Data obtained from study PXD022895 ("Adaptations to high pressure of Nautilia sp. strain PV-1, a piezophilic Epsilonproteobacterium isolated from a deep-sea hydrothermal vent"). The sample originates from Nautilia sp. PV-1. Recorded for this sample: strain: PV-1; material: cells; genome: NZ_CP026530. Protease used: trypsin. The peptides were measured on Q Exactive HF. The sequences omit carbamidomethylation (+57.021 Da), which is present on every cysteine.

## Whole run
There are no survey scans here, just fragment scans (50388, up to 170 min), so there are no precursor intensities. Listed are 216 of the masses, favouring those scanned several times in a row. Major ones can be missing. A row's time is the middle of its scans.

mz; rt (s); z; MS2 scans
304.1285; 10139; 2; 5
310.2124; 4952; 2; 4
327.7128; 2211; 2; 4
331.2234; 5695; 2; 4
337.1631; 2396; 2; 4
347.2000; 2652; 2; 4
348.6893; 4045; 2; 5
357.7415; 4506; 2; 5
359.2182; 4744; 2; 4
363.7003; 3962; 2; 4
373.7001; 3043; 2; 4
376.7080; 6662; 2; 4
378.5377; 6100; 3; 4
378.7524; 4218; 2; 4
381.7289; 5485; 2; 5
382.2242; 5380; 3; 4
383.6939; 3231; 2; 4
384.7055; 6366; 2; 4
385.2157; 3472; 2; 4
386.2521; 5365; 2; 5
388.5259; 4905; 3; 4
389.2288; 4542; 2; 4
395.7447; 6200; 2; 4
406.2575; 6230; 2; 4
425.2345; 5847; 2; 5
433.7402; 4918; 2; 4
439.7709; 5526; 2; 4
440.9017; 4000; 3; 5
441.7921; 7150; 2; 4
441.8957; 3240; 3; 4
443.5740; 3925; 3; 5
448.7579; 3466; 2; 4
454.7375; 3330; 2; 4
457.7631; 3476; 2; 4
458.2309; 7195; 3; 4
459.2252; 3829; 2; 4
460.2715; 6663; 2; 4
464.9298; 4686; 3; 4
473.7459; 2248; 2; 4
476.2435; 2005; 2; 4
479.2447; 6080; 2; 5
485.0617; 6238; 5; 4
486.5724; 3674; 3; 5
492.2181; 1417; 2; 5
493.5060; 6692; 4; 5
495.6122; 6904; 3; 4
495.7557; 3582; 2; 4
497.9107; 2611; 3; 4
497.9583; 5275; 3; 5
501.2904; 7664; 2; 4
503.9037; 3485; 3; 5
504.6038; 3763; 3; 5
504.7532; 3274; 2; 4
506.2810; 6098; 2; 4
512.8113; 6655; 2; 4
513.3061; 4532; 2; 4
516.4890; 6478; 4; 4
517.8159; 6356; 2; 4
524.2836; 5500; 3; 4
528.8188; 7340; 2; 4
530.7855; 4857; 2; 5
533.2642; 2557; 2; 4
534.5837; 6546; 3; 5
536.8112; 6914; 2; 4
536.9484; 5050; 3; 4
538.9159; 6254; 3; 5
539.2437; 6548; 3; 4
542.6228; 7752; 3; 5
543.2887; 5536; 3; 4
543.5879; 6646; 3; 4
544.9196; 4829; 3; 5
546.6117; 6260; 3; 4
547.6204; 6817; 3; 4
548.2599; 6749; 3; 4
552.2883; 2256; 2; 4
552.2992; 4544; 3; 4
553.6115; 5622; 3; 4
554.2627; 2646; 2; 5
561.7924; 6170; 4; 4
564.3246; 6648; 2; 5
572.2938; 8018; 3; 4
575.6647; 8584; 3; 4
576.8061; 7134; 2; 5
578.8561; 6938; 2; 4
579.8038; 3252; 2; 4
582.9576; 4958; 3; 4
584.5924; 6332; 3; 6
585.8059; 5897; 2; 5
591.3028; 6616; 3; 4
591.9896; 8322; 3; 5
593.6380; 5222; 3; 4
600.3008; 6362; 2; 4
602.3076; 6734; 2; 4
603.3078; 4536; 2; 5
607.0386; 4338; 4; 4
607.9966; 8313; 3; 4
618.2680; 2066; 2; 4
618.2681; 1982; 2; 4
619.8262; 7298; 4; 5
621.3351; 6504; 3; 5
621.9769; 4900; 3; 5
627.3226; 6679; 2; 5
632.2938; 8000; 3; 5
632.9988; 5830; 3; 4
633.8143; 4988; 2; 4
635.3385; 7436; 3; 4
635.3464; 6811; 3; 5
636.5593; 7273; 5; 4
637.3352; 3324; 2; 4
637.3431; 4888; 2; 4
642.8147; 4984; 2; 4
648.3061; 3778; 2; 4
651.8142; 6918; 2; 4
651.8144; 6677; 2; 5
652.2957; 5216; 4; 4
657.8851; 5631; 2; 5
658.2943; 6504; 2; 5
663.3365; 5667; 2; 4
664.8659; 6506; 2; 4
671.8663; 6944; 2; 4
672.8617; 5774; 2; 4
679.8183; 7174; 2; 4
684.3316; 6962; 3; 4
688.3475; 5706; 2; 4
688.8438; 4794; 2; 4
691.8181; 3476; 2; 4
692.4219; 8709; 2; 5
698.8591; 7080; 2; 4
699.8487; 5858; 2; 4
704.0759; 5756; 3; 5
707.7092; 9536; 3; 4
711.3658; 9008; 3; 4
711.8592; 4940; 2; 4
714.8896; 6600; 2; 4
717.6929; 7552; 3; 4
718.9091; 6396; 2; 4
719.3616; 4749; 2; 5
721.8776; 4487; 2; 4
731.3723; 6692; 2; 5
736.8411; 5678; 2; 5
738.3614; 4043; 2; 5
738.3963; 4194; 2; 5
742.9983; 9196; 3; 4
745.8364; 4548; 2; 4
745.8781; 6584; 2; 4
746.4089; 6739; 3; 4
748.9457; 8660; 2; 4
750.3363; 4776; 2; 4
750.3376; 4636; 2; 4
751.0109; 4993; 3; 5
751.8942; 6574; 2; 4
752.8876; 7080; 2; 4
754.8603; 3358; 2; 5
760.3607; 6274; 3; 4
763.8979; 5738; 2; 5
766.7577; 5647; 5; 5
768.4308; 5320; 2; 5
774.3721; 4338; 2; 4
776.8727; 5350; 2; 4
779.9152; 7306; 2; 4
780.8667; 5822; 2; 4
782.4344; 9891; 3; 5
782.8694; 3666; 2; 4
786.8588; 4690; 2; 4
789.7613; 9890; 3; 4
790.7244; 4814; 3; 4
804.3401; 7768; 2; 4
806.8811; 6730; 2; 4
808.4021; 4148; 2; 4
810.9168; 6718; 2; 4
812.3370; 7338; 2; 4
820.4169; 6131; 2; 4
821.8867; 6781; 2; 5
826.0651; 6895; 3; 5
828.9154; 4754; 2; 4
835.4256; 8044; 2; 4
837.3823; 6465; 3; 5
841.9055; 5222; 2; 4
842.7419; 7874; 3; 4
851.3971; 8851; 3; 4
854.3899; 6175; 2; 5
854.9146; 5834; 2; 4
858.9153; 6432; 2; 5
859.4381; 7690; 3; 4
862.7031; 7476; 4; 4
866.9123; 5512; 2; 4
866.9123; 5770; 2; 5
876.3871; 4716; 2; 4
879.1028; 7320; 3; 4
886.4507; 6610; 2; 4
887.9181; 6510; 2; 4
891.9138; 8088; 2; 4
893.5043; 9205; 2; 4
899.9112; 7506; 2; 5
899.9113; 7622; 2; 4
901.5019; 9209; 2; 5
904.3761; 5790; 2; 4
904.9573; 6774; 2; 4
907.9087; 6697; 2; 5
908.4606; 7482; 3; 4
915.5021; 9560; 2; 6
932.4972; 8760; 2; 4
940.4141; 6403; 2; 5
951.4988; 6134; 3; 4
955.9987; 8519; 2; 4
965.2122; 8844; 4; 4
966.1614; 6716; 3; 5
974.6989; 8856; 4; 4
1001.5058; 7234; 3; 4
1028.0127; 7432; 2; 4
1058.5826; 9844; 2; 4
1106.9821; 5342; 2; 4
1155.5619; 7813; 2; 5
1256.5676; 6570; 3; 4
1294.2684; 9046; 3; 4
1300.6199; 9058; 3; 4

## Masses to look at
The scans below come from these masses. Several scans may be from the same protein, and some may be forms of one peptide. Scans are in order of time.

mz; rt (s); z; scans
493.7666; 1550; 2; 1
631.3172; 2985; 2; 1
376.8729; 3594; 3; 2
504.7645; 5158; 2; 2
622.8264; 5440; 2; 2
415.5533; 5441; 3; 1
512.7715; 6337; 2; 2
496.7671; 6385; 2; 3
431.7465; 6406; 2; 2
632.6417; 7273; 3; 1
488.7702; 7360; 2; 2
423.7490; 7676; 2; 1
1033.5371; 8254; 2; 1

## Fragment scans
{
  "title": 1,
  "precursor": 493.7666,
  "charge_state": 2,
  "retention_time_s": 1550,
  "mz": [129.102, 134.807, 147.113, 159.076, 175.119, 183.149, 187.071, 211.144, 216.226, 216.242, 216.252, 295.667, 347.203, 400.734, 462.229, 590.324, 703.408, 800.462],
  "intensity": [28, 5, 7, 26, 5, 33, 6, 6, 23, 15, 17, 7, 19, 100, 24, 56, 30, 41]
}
Fragment assignments:
mz,ion
175.12,y1
347.20,y3
462.23,y4
590.32,y5
295.67,y5^2
703.41,y6
800.46,y7
400.73,y7^2
187.07,b2
159.08,a2
183.15,int PL-CO
211.14,int PL
Peptide: GEPLKDTAR
Posterior probability: 99%
Other possibilities: n/a
Protein: Ornithine carbamoyltransferase (argF, B9L8K2, Nautilia profundicola)

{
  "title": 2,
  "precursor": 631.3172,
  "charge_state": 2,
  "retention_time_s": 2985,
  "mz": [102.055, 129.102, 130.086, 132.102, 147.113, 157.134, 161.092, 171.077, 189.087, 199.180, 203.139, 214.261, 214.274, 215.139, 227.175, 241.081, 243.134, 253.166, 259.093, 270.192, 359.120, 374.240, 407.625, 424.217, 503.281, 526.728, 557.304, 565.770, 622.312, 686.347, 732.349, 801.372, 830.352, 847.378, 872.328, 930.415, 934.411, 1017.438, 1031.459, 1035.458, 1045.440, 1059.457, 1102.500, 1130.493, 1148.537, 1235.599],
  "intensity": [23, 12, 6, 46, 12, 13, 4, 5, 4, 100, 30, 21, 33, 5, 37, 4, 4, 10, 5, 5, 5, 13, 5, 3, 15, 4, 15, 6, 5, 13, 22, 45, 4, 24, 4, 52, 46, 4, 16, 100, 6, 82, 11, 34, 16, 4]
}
Fragment assignments: -
Peptide: no confident match
Some peaks fit a peptide that may have been co-isolated: IRTGEEDEEAI, 2+, precursor 631.30. Ions: y1 132.10, y2 203.14, b2 270.19, b5 557.30, b6 686.35, b7 801.37, b8 930.42, b9 1059.46, b10 1130.49

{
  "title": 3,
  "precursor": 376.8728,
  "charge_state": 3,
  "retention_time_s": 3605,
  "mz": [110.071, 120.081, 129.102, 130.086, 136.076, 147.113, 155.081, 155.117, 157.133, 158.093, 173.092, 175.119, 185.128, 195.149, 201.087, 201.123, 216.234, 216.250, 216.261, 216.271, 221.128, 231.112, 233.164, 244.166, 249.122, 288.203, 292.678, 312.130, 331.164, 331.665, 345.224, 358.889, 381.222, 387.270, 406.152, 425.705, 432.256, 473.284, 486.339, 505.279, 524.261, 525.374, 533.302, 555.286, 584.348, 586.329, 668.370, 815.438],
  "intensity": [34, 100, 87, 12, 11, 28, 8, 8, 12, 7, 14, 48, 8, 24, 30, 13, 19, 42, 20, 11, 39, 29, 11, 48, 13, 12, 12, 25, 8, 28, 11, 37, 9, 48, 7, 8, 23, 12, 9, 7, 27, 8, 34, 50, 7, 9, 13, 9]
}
Fragment assignments: -
Peptide: no peptide assigned

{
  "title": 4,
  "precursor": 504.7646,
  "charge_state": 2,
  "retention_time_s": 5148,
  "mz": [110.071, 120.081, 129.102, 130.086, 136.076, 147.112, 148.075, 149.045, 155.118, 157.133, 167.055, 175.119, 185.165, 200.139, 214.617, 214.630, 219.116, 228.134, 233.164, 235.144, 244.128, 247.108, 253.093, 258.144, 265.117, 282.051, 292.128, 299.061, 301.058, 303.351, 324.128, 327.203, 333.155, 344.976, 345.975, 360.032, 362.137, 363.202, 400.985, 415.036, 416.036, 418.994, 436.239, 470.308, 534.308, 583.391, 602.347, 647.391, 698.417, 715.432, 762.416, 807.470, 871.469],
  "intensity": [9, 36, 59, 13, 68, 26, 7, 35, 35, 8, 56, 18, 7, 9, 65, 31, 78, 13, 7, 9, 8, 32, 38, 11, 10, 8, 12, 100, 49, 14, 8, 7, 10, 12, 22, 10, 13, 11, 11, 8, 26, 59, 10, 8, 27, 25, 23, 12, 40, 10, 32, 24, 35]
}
Fragment assignments:
mz,ion
175.12,y1
534.31,y4
647.39,y5
762.42,y6
247.11,b2
362.14,b3
470.31,y4-CH4SO
583.39,y5-CH4SO
698.42,y6-CH4SO
219.12,a2
Peptide: M[Oxidation]VDLVM[Oxidation]IR
Posterior probability: 98%
Other possibilities: n/a
Protein: Ornithine carbamoyltransferase (argF, B9L8K2, Nautilia profundicola)

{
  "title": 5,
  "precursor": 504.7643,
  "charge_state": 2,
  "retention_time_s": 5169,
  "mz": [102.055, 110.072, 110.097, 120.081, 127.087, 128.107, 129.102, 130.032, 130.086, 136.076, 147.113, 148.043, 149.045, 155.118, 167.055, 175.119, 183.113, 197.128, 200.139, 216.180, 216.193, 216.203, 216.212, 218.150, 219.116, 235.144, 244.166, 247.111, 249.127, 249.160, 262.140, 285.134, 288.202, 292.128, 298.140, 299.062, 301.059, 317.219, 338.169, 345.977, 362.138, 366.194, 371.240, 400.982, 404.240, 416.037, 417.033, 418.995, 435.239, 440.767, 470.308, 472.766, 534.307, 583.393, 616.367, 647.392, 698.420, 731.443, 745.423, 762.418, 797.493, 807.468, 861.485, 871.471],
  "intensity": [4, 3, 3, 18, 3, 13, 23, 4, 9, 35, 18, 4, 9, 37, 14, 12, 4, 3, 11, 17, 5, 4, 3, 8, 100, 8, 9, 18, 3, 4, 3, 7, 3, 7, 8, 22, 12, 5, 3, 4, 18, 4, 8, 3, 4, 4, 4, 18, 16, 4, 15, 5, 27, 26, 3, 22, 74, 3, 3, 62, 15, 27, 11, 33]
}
The same precursor as scan 4 and at about the same time. Recurring here: scan 4's b2, b3, y1, y4, y5 and y6.
Fragment assignments:
mz,ion
175.12,y1
288.20,y2
435.24,y3
534.31,y4
647.39,y5
762.42,y6
861.49,y7
247.11,b2
362.14,b3
371.24,y3-CH4SO
470.31,y4-CH4SO
583.39,y5-CH4SO
698.42,y6-CH4SO
797.49,y7-CH4SO
183.11,b2-CH4SO
298.14,b3-CH4SO
219.12,a2
472.77,precursor-CH4SO^2
Peptide: M[Oxidation]VDLVM[Oxidation]IR
Posterior probability: 99%
Other possibilities: n/a
Protein: Ornithine carbamoyltransferase (argF, B9L8K2, Nautilia profundicola)

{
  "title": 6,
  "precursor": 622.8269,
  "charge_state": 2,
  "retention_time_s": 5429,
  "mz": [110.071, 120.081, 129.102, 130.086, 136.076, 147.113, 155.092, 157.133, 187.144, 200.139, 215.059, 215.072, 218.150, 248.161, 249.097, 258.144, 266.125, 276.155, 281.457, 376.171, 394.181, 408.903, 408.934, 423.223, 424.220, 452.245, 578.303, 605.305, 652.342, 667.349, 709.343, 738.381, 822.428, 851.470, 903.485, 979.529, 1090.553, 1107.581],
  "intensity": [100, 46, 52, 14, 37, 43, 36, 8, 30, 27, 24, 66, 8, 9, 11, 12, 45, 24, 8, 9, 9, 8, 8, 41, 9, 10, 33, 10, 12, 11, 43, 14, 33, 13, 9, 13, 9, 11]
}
Fragment assignments:
mz,ion
147.11,y1
276.16,y2
423.22,y3
667.35,y5
738.38,y6
851.47,y7
979.53,y8
1107.58,y9
266.13,b2
394.18,b3
578.30,b5
709.34,b6
822.43,b7
129.10,y1-H2O
130.09,y1-NH3
258.14,y2-H2O
1090.55,y9-NH3
249.10,b2-NH3
376.17,b3-H2O
110.07,immonium H
120.08,immonium F
Peptide: HQQLAMIFEK
Posterior probability: 99%
Other possibilities: n/a
Protein: Ornithine carbamoyltransferase (argF, B9L8K2, Nautilia profundicola)

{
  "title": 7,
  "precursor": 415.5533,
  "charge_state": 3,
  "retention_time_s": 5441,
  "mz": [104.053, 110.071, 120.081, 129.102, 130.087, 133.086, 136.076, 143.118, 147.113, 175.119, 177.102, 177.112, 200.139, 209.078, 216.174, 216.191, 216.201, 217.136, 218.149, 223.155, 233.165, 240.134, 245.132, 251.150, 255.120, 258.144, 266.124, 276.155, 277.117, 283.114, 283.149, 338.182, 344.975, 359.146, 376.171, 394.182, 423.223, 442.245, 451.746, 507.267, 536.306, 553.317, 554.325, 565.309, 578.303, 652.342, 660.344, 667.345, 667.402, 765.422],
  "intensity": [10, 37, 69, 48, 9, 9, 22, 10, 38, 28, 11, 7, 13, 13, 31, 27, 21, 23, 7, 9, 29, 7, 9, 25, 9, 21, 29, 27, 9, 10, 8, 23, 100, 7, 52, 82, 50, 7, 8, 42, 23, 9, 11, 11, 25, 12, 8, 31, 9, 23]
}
The same neutral mass as scan 6, at another charge and at about the same time. The peaks in common include that scan's b2, b3, b5, y1, y2, y3 and y5.
Fragment assignments:
mz,ion
147.11,y1
276.16,y2
423.22,y3
536.31,y4
667.35,y5
266.12,b2
394.18,b3
507.27,b4
578.30,b5
129.10,y1-H2O
130.09,y1-NH3
258.14,y2-H2O
376.17,b3-H2O
245.13,b4-H2O^2
277.12,int FE
104.05,immonium M
110.07,immonium H
120.08,immonium F
Peptide: HQQLAMIFEK
Posterior probability: 99%
Other possibilities: n/a
Protein: Ornithine carbamoyltransferase (argF, B9L8K2, Nautilia profundicola)

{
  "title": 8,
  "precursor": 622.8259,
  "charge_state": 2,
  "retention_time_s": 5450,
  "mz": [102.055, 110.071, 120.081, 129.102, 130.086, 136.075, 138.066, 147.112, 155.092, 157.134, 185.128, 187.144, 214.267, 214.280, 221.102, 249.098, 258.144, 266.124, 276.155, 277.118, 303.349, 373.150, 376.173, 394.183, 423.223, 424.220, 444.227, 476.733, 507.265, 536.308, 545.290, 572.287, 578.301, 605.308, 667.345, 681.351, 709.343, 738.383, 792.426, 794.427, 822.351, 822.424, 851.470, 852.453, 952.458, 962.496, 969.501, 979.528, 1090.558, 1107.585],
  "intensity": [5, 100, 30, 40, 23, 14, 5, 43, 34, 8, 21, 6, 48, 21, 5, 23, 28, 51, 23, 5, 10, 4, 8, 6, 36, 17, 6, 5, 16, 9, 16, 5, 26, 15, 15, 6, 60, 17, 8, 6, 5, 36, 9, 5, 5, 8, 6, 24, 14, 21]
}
The same neutral mass as scan 7, at another charge and at about the same time. Recurring here: that scan's b3, b4, b5, y1, y2, y3, y4 and y5.
Fragment assignments:
mz,ion
147.11,y1
276.16,y2
423.22,y3
536.31,y4
667.35,y5
738.38,y6
851.47,y7
979.53,y8
1107.59,y9
266.12,b2
394.18,b3
507.27,b4
578.30,b5
709.34,b6
822.42,b7
969.50,b8
129.10,y1-H2O
130.09,y1-NH3
258.14,y2-H2O
962.50,y8-NH3
1090.56,y9-NH3
545.29,y9-H2O^2
249.10,b2-NH3
376.17,b3-H2O
476.73,b8-NH3^2
681.35,a6
794.43,a7
157.13,int LA-CO
185.13,int LA
277.12,int FE
444.23,int QLAM
102.06,immonium E
110.07,immonium H
120.08,immonium F
Peptide: HQQLAMIFEK
Posterior probability: 99%
Other possibilities: n/a
Protein: Ornithine carbamoyltransferase (argF, B9L8K2, Nautilia profundicola)

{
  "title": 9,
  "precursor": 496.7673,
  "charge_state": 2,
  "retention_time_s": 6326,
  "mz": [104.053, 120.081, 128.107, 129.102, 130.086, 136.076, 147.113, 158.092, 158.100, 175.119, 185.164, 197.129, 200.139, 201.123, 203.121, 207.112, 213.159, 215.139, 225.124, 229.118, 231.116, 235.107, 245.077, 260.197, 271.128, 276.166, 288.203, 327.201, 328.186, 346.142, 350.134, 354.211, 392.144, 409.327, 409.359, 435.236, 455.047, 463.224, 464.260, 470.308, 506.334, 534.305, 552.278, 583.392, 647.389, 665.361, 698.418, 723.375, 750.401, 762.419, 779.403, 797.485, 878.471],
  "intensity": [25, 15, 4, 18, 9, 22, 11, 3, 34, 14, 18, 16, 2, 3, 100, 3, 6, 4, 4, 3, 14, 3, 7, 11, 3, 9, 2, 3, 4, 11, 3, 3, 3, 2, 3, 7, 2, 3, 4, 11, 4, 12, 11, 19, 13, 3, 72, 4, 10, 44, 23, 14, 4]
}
Compared with scan 5, this peptide measures about 15.99 Da lighter. The peaks in common include that scan's y1, y2, y3, y4, y5 and y6. Moved by the same mass: scan 5's b2 to 231.12, b3 to 346.14.
Fragment assignments:
mz,ion
175.12,y1
288.20,y2
435.24,y3
534.31,y4
647.39,y5
762.42,y6
231.12,b2
346.14,b3
158.09,y1-NH3
470.31,y4-CH4SO
583.39,y5-CH4SO
698.42,y6-CH4SO
797.49,y7-CH4SO
203.12,a2
328.19,int VDL
104.05,immonium M
Peptide: MVDLVM[Oxidation]IR
Posterior probability: 99%
Other possibilities: n/a
Protein: Ornithine carbamoyltransferase (argF, B9L8K2, Nautilia profundicola)

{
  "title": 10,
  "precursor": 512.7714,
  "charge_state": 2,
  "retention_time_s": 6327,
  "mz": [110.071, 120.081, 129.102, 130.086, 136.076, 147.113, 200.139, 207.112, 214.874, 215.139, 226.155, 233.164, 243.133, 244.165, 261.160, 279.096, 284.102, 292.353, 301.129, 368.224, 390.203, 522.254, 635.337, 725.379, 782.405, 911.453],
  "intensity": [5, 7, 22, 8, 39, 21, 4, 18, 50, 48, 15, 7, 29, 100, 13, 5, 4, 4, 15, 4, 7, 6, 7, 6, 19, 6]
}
Fragment assignments:
mz,ion
147.11,y1
244.17,y2
522.25,y4
635.34,y5
782.41,y6
911.45,y7
243.13,b2
390.20,b3
129.10,y1-H2O
130.09,y1-NH3
226.16,y2-H2O
215.14,a2
233.16,int FL-CO
261.16,int FL
279.10,int YD
120.08,immonium F
136.08,immonium Y
Peptide: LEFLYDPK
Posterior probability: 99%
Other possibilities: n/a
Protein: Ornithine carbamoyltransferase (argF, B9L8K2, Nautilia profundicola)

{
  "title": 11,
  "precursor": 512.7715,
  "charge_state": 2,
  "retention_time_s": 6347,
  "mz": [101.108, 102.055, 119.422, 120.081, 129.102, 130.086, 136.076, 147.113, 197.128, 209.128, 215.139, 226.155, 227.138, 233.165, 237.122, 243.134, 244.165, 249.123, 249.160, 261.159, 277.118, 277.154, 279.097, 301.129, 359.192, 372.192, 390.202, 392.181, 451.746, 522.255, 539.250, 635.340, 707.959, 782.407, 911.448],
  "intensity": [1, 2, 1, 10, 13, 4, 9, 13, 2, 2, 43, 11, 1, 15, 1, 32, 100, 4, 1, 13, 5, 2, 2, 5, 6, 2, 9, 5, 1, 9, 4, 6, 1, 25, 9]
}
The same precursor as scan 10 and at about the same time. Shared peaks include scan 10's b2, b3, y1, y2, y4, y5, y6 and y7.
Fragment assignments:
mz,ion
147.11,y1
244.17,y2
359.19,y3
522.26,y4
635.34,y5
782.41,y6
911.45,y7
243.13,b2
390.20,b3
129.10,y1-H2O
130.09,y1-NH3
226.16,y2-H2O
227.14,y2-NH3
372.19,b3-H2O
215.14,a2
233.17,int FL-CO
249.12,int EF-CO
249.16,int LY-CO
261.16,int FL
277.12,int EF
277.15,int LY
279.10,int YD
392.18,int LYD
539.25,int FLYD
101.11,immonium K
102.06,immonium E
120.08,immonium F
136.08,immonium Y
Peptide: LEFLYDPK
Posterior probability: 99%
Other possibilities: n/a
Protein: Ornithine carbamoyltransferase (argF, B9L8K2, Nautilia profundicola)

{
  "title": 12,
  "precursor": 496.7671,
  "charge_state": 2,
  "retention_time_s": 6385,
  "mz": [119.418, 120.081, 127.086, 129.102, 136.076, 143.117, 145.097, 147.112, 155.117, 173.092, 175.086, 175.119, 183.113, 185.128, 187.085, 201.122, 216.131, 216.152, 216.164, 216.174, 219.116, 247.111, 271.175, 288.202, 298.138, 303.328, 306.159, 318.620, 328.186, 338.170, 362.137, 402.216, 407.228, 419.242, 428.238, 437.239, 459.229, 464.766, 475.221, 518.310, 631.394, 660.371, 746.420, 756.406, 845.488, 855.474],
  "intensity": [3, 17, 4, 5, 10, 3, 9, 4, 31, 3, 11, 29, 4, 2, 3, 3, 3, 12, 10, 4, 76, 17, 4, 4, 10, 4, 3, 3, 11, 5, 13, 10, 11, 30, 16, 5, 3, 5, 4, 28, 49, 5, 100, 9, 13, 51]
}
Against scan 5, this peptide measures about 15.99 Da lighter. Shared peaks include that scan's b2, b3, y1 and y2. Shifted by that mass: that scan's y3 to 419.24, y4 to 518.31, y5 to 631.39, y6 to 746.42, y7 to 845.49.
Fragment assignments:
mz,ion
175.12,y1
288.20,y2
419.24,y3
518.31,y4
631.39,y5
746.42,y6
845.49,y7
247.11,b2
362.14,b3
475.22,b4
271.18,y2-NH3
402.22,y3-NH3
183.11,b2-CH4SO
298.14,b3-CH4SO
219.12,a2
464.77,precursor-CH4SO^2
328.19,int VDL
459.23,int DLVM
Peptide: M[Oxidation]VDLVMIR
Posterior probability: 99%
Other possibilities: n/a
Protein: Ornithine carbamoyltransferase (argF, B9L8K2, Nautilia profundicola)

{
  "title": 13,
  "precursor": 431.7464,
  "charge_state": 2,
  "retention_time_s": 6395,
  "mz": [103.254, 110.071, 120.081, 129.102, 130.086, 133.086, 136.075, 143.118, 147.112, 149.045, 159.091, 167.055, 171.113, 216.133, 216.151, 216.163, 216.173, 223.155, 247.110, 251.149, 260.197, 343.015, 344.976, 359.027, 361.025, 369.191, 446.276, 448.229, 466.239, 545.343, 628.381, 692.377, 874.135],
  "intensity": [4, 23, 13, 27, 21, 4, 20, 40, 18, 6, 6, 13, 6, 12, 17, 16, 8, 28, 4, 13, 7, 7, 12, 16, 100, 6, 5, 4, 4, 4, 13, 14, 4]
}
Fragment assignments:
mz,ion
147.11,y1
260.20,y2
446.28,y3
545.34,y4
692.38,y5
171.11,b2
129.10,y1-H2O
130.09,y1-NH3
628.38,y5-CH4SO
143.12,a2
159.09,immonium W
Peptide: GLM[Oxidation]VWLK
Posterior probability: 95%
Other possibilities: n/a
Protein: Ornithine carbamoyltransferase (argF, B9L8K2, Nautilia profundicola)

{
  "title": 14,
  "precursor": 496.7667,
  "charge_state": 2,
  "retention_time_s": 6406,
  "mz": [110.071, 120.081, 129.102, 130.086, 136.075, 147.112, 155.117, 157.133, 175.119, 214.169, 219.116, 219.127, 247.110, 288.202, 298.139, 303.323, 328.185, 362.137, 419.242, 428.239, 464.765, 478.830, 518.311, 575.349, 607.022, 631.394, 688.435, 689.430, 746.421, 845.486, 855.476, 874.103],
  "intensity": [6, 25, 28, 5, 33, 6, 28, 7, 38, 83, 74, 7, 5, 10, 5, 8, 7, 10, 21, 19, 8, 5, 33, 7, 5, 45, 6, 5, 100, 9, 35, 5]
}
The same precursor as scan 12 and at about the same time. Recurring here: scan 12's b3, y1, y2, y3, y4, y5, y6 and y7.
Fragment assignments:
mz,ion
175.12,y1
288.20,y2
419.24,y3
518.31,y4
631.39,y5
746.42,y6
845.49,y7
247.11,b2
362.14,b3
298.14,b3-CH4SO
219.12,a2
464.77,precursor-CH4SO^2
328.19,int VDL
Peptide: M[Oxidation]VDLVMIR
Posterior probability: 99%
Other possibilities: n/a
Protein: Ornithine carbamoyltransferase (argF, B9L8K2, Nautilia profundicola)

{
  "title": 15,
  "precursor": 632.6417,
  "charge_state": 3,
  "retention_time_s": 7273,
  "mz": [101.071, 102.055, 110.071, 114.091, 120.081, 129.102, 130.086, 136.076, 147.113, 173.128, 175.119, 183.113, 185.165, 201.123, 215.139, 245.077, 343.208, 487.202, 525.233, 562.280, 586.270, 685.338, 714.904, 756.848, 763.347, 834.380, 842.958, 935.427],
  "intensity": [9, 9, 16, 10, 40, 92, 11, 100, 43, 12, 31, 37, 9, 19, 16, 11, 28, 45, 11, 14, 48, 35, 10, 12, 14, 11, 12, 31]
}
Fragment assignments: -
Peptide: unidentified

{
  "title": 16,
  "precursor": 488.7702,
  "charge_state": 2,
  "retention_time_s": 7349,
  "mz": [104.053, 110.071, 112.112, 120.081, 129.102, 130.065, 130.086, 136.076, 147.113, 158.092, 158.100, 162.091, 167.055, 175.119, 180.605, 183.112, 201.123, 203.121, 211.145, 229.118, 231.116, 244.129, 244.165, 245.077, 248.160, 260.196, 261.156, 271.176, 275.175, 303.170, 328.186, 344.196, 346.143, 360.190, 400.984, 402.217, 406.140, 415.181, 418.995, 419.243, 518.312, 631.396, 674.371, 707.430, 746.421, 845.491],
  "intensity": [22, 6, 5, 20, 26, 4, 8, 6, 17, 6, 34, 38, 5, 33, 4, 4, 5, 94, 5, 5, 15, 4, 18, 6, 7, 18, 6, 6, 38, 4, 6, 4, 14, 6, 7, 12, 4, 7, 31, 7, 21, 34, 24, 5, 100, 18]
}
Against scan 14, the neutral mass is about 15.99 Da lighter. Recurring here: that scan's y1, y3, y4, y5, y6 and y7. Shifted by that mass: that scan's b2 to 231.12, b3 to 346.14.
Fragment assignments:
mz,ion
175.12,y1
419.24,y3
518.31,y4
631.40,y5
746.42,y6
845.49,y7
231.12,b2
346.14,b3
158.09,y1-NH3
271.18,y2-NH3
402.22,y3-NH3
203.12,a2
201.12,int DL-CO
229.12,int DL
328.19,int VDL
104.05,immonium M
Peptide: MVDLVMIR
Posterior probability: 99%
Other possibilities: n/a
Protein: Ornithine carbamoyltransferase (argF, B9L8K2, Nautilia profundicola)

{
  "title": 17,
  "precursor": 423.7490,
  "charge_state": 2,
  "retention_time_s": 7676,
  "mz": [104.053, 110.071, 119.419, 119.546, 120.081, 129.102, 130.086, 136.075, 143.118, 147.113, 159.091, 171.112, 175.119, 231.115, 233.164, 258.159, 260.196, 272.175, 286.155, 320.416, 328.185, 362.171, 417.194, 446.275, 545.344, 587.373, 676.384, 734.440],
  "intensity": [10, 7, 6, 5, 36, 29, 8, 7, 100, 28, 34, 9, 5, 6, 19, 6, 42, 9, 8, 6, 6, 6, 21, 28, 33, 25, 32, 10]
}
Relative to scan 13, this peptide measures about 15.99 Da lighter. Shared peaks include that scan's b2, y1, y2, y3 and y4. Shifted by that mass: scan 13's y5 to 676.38.
Fragment assignments:
mz,ion
147.11,y1
260.20,y2
446.28,y3
545.34,y4
676.38,y5
171.11,b2
129.10,y1-H2O
130.09,y1-NH3
143.12,a2
231.12,int MV
258.16,int VW-CO
286.16,int VW
417.19,int MVW
104.05,immonium M
159.09,immonium W
Peptide: GLMVWLK
Posterior probability: 90%
Other possibilities: n/a
Protein: Ornithine carbamoyltransferase (argF, B9L8K2, Nautilia profundicola)

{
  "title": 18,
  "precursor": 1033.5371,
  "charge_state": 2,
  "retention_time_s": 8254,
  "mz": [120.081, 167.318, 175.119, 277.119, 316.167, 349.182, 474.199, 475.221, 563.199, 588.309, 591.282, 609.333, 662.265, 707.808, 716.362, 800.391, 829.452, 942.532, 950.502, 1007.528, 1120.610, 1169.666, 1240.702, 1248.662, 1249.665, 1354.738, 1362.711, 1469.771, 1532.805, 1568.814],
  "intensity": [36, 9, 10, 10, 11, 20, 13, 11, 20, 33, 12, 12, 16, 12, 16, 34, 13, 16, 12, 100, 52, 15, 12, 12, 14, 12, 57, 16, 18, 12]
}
Fragment assignments:
mz,ion
175.12,y1
349.18,y3
609.33,y5
950.50,y9
1007.53,y10
1120.61,y11
1248.66,y12
1362.71,y13
1532.81,y15
591.28,b6
316.17,b3-H2O
800.39,b8-H2O
277.12,int FE
120.08,immonium F
1249.67,y12 M+1
Peptide: VSFEAGINQLGGNGLFLSSR
Posterior probability: 99%
Other possibilities: n/a
Protein: Ornithine carbamoyltransferase (argF, B9L8K2, Nautilia profundicola)

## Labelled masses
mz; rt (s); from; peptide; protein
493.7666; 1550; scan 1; GEPLKDTAR; argF
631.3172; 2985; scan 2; unassigned; -
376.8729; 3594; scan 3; unassigned; -
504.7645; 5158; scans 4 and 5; M[Oxidation]VDLVM[Oxidation]IR; argF
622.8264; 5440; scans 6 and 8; HQQLAMIFEK; argF
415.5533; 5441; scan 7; HQQLAMIFEK; argF
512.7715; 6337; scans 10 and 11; LEFLYDPK; argF
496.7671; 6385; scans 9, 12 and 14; M[Oxidation]VDLVMIR; argF
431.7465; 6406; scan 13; GLM[Oxidation]VWLK; argF
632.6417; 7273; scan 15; unassigned; -
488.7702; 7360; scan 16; MVDLVMIR; argF
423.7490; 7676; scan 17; GLMVWLK; argF
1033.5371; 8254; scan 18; VSFEAGINQLGGNGLFLSSR; argF

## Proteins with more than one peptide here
- Scans 1, 4, 5, 6, 7, 8, 9, 10, 11, 12, 13, 14, 16, 17 and 18: 6 peptides of Ornithine carbamoyltransferase (argF, B9L8K2, Nautilia profundicola). These scans cover residues 40-49, 56-75, 82-90, 95-102, 209-216 and 302-308 of its 309 residues.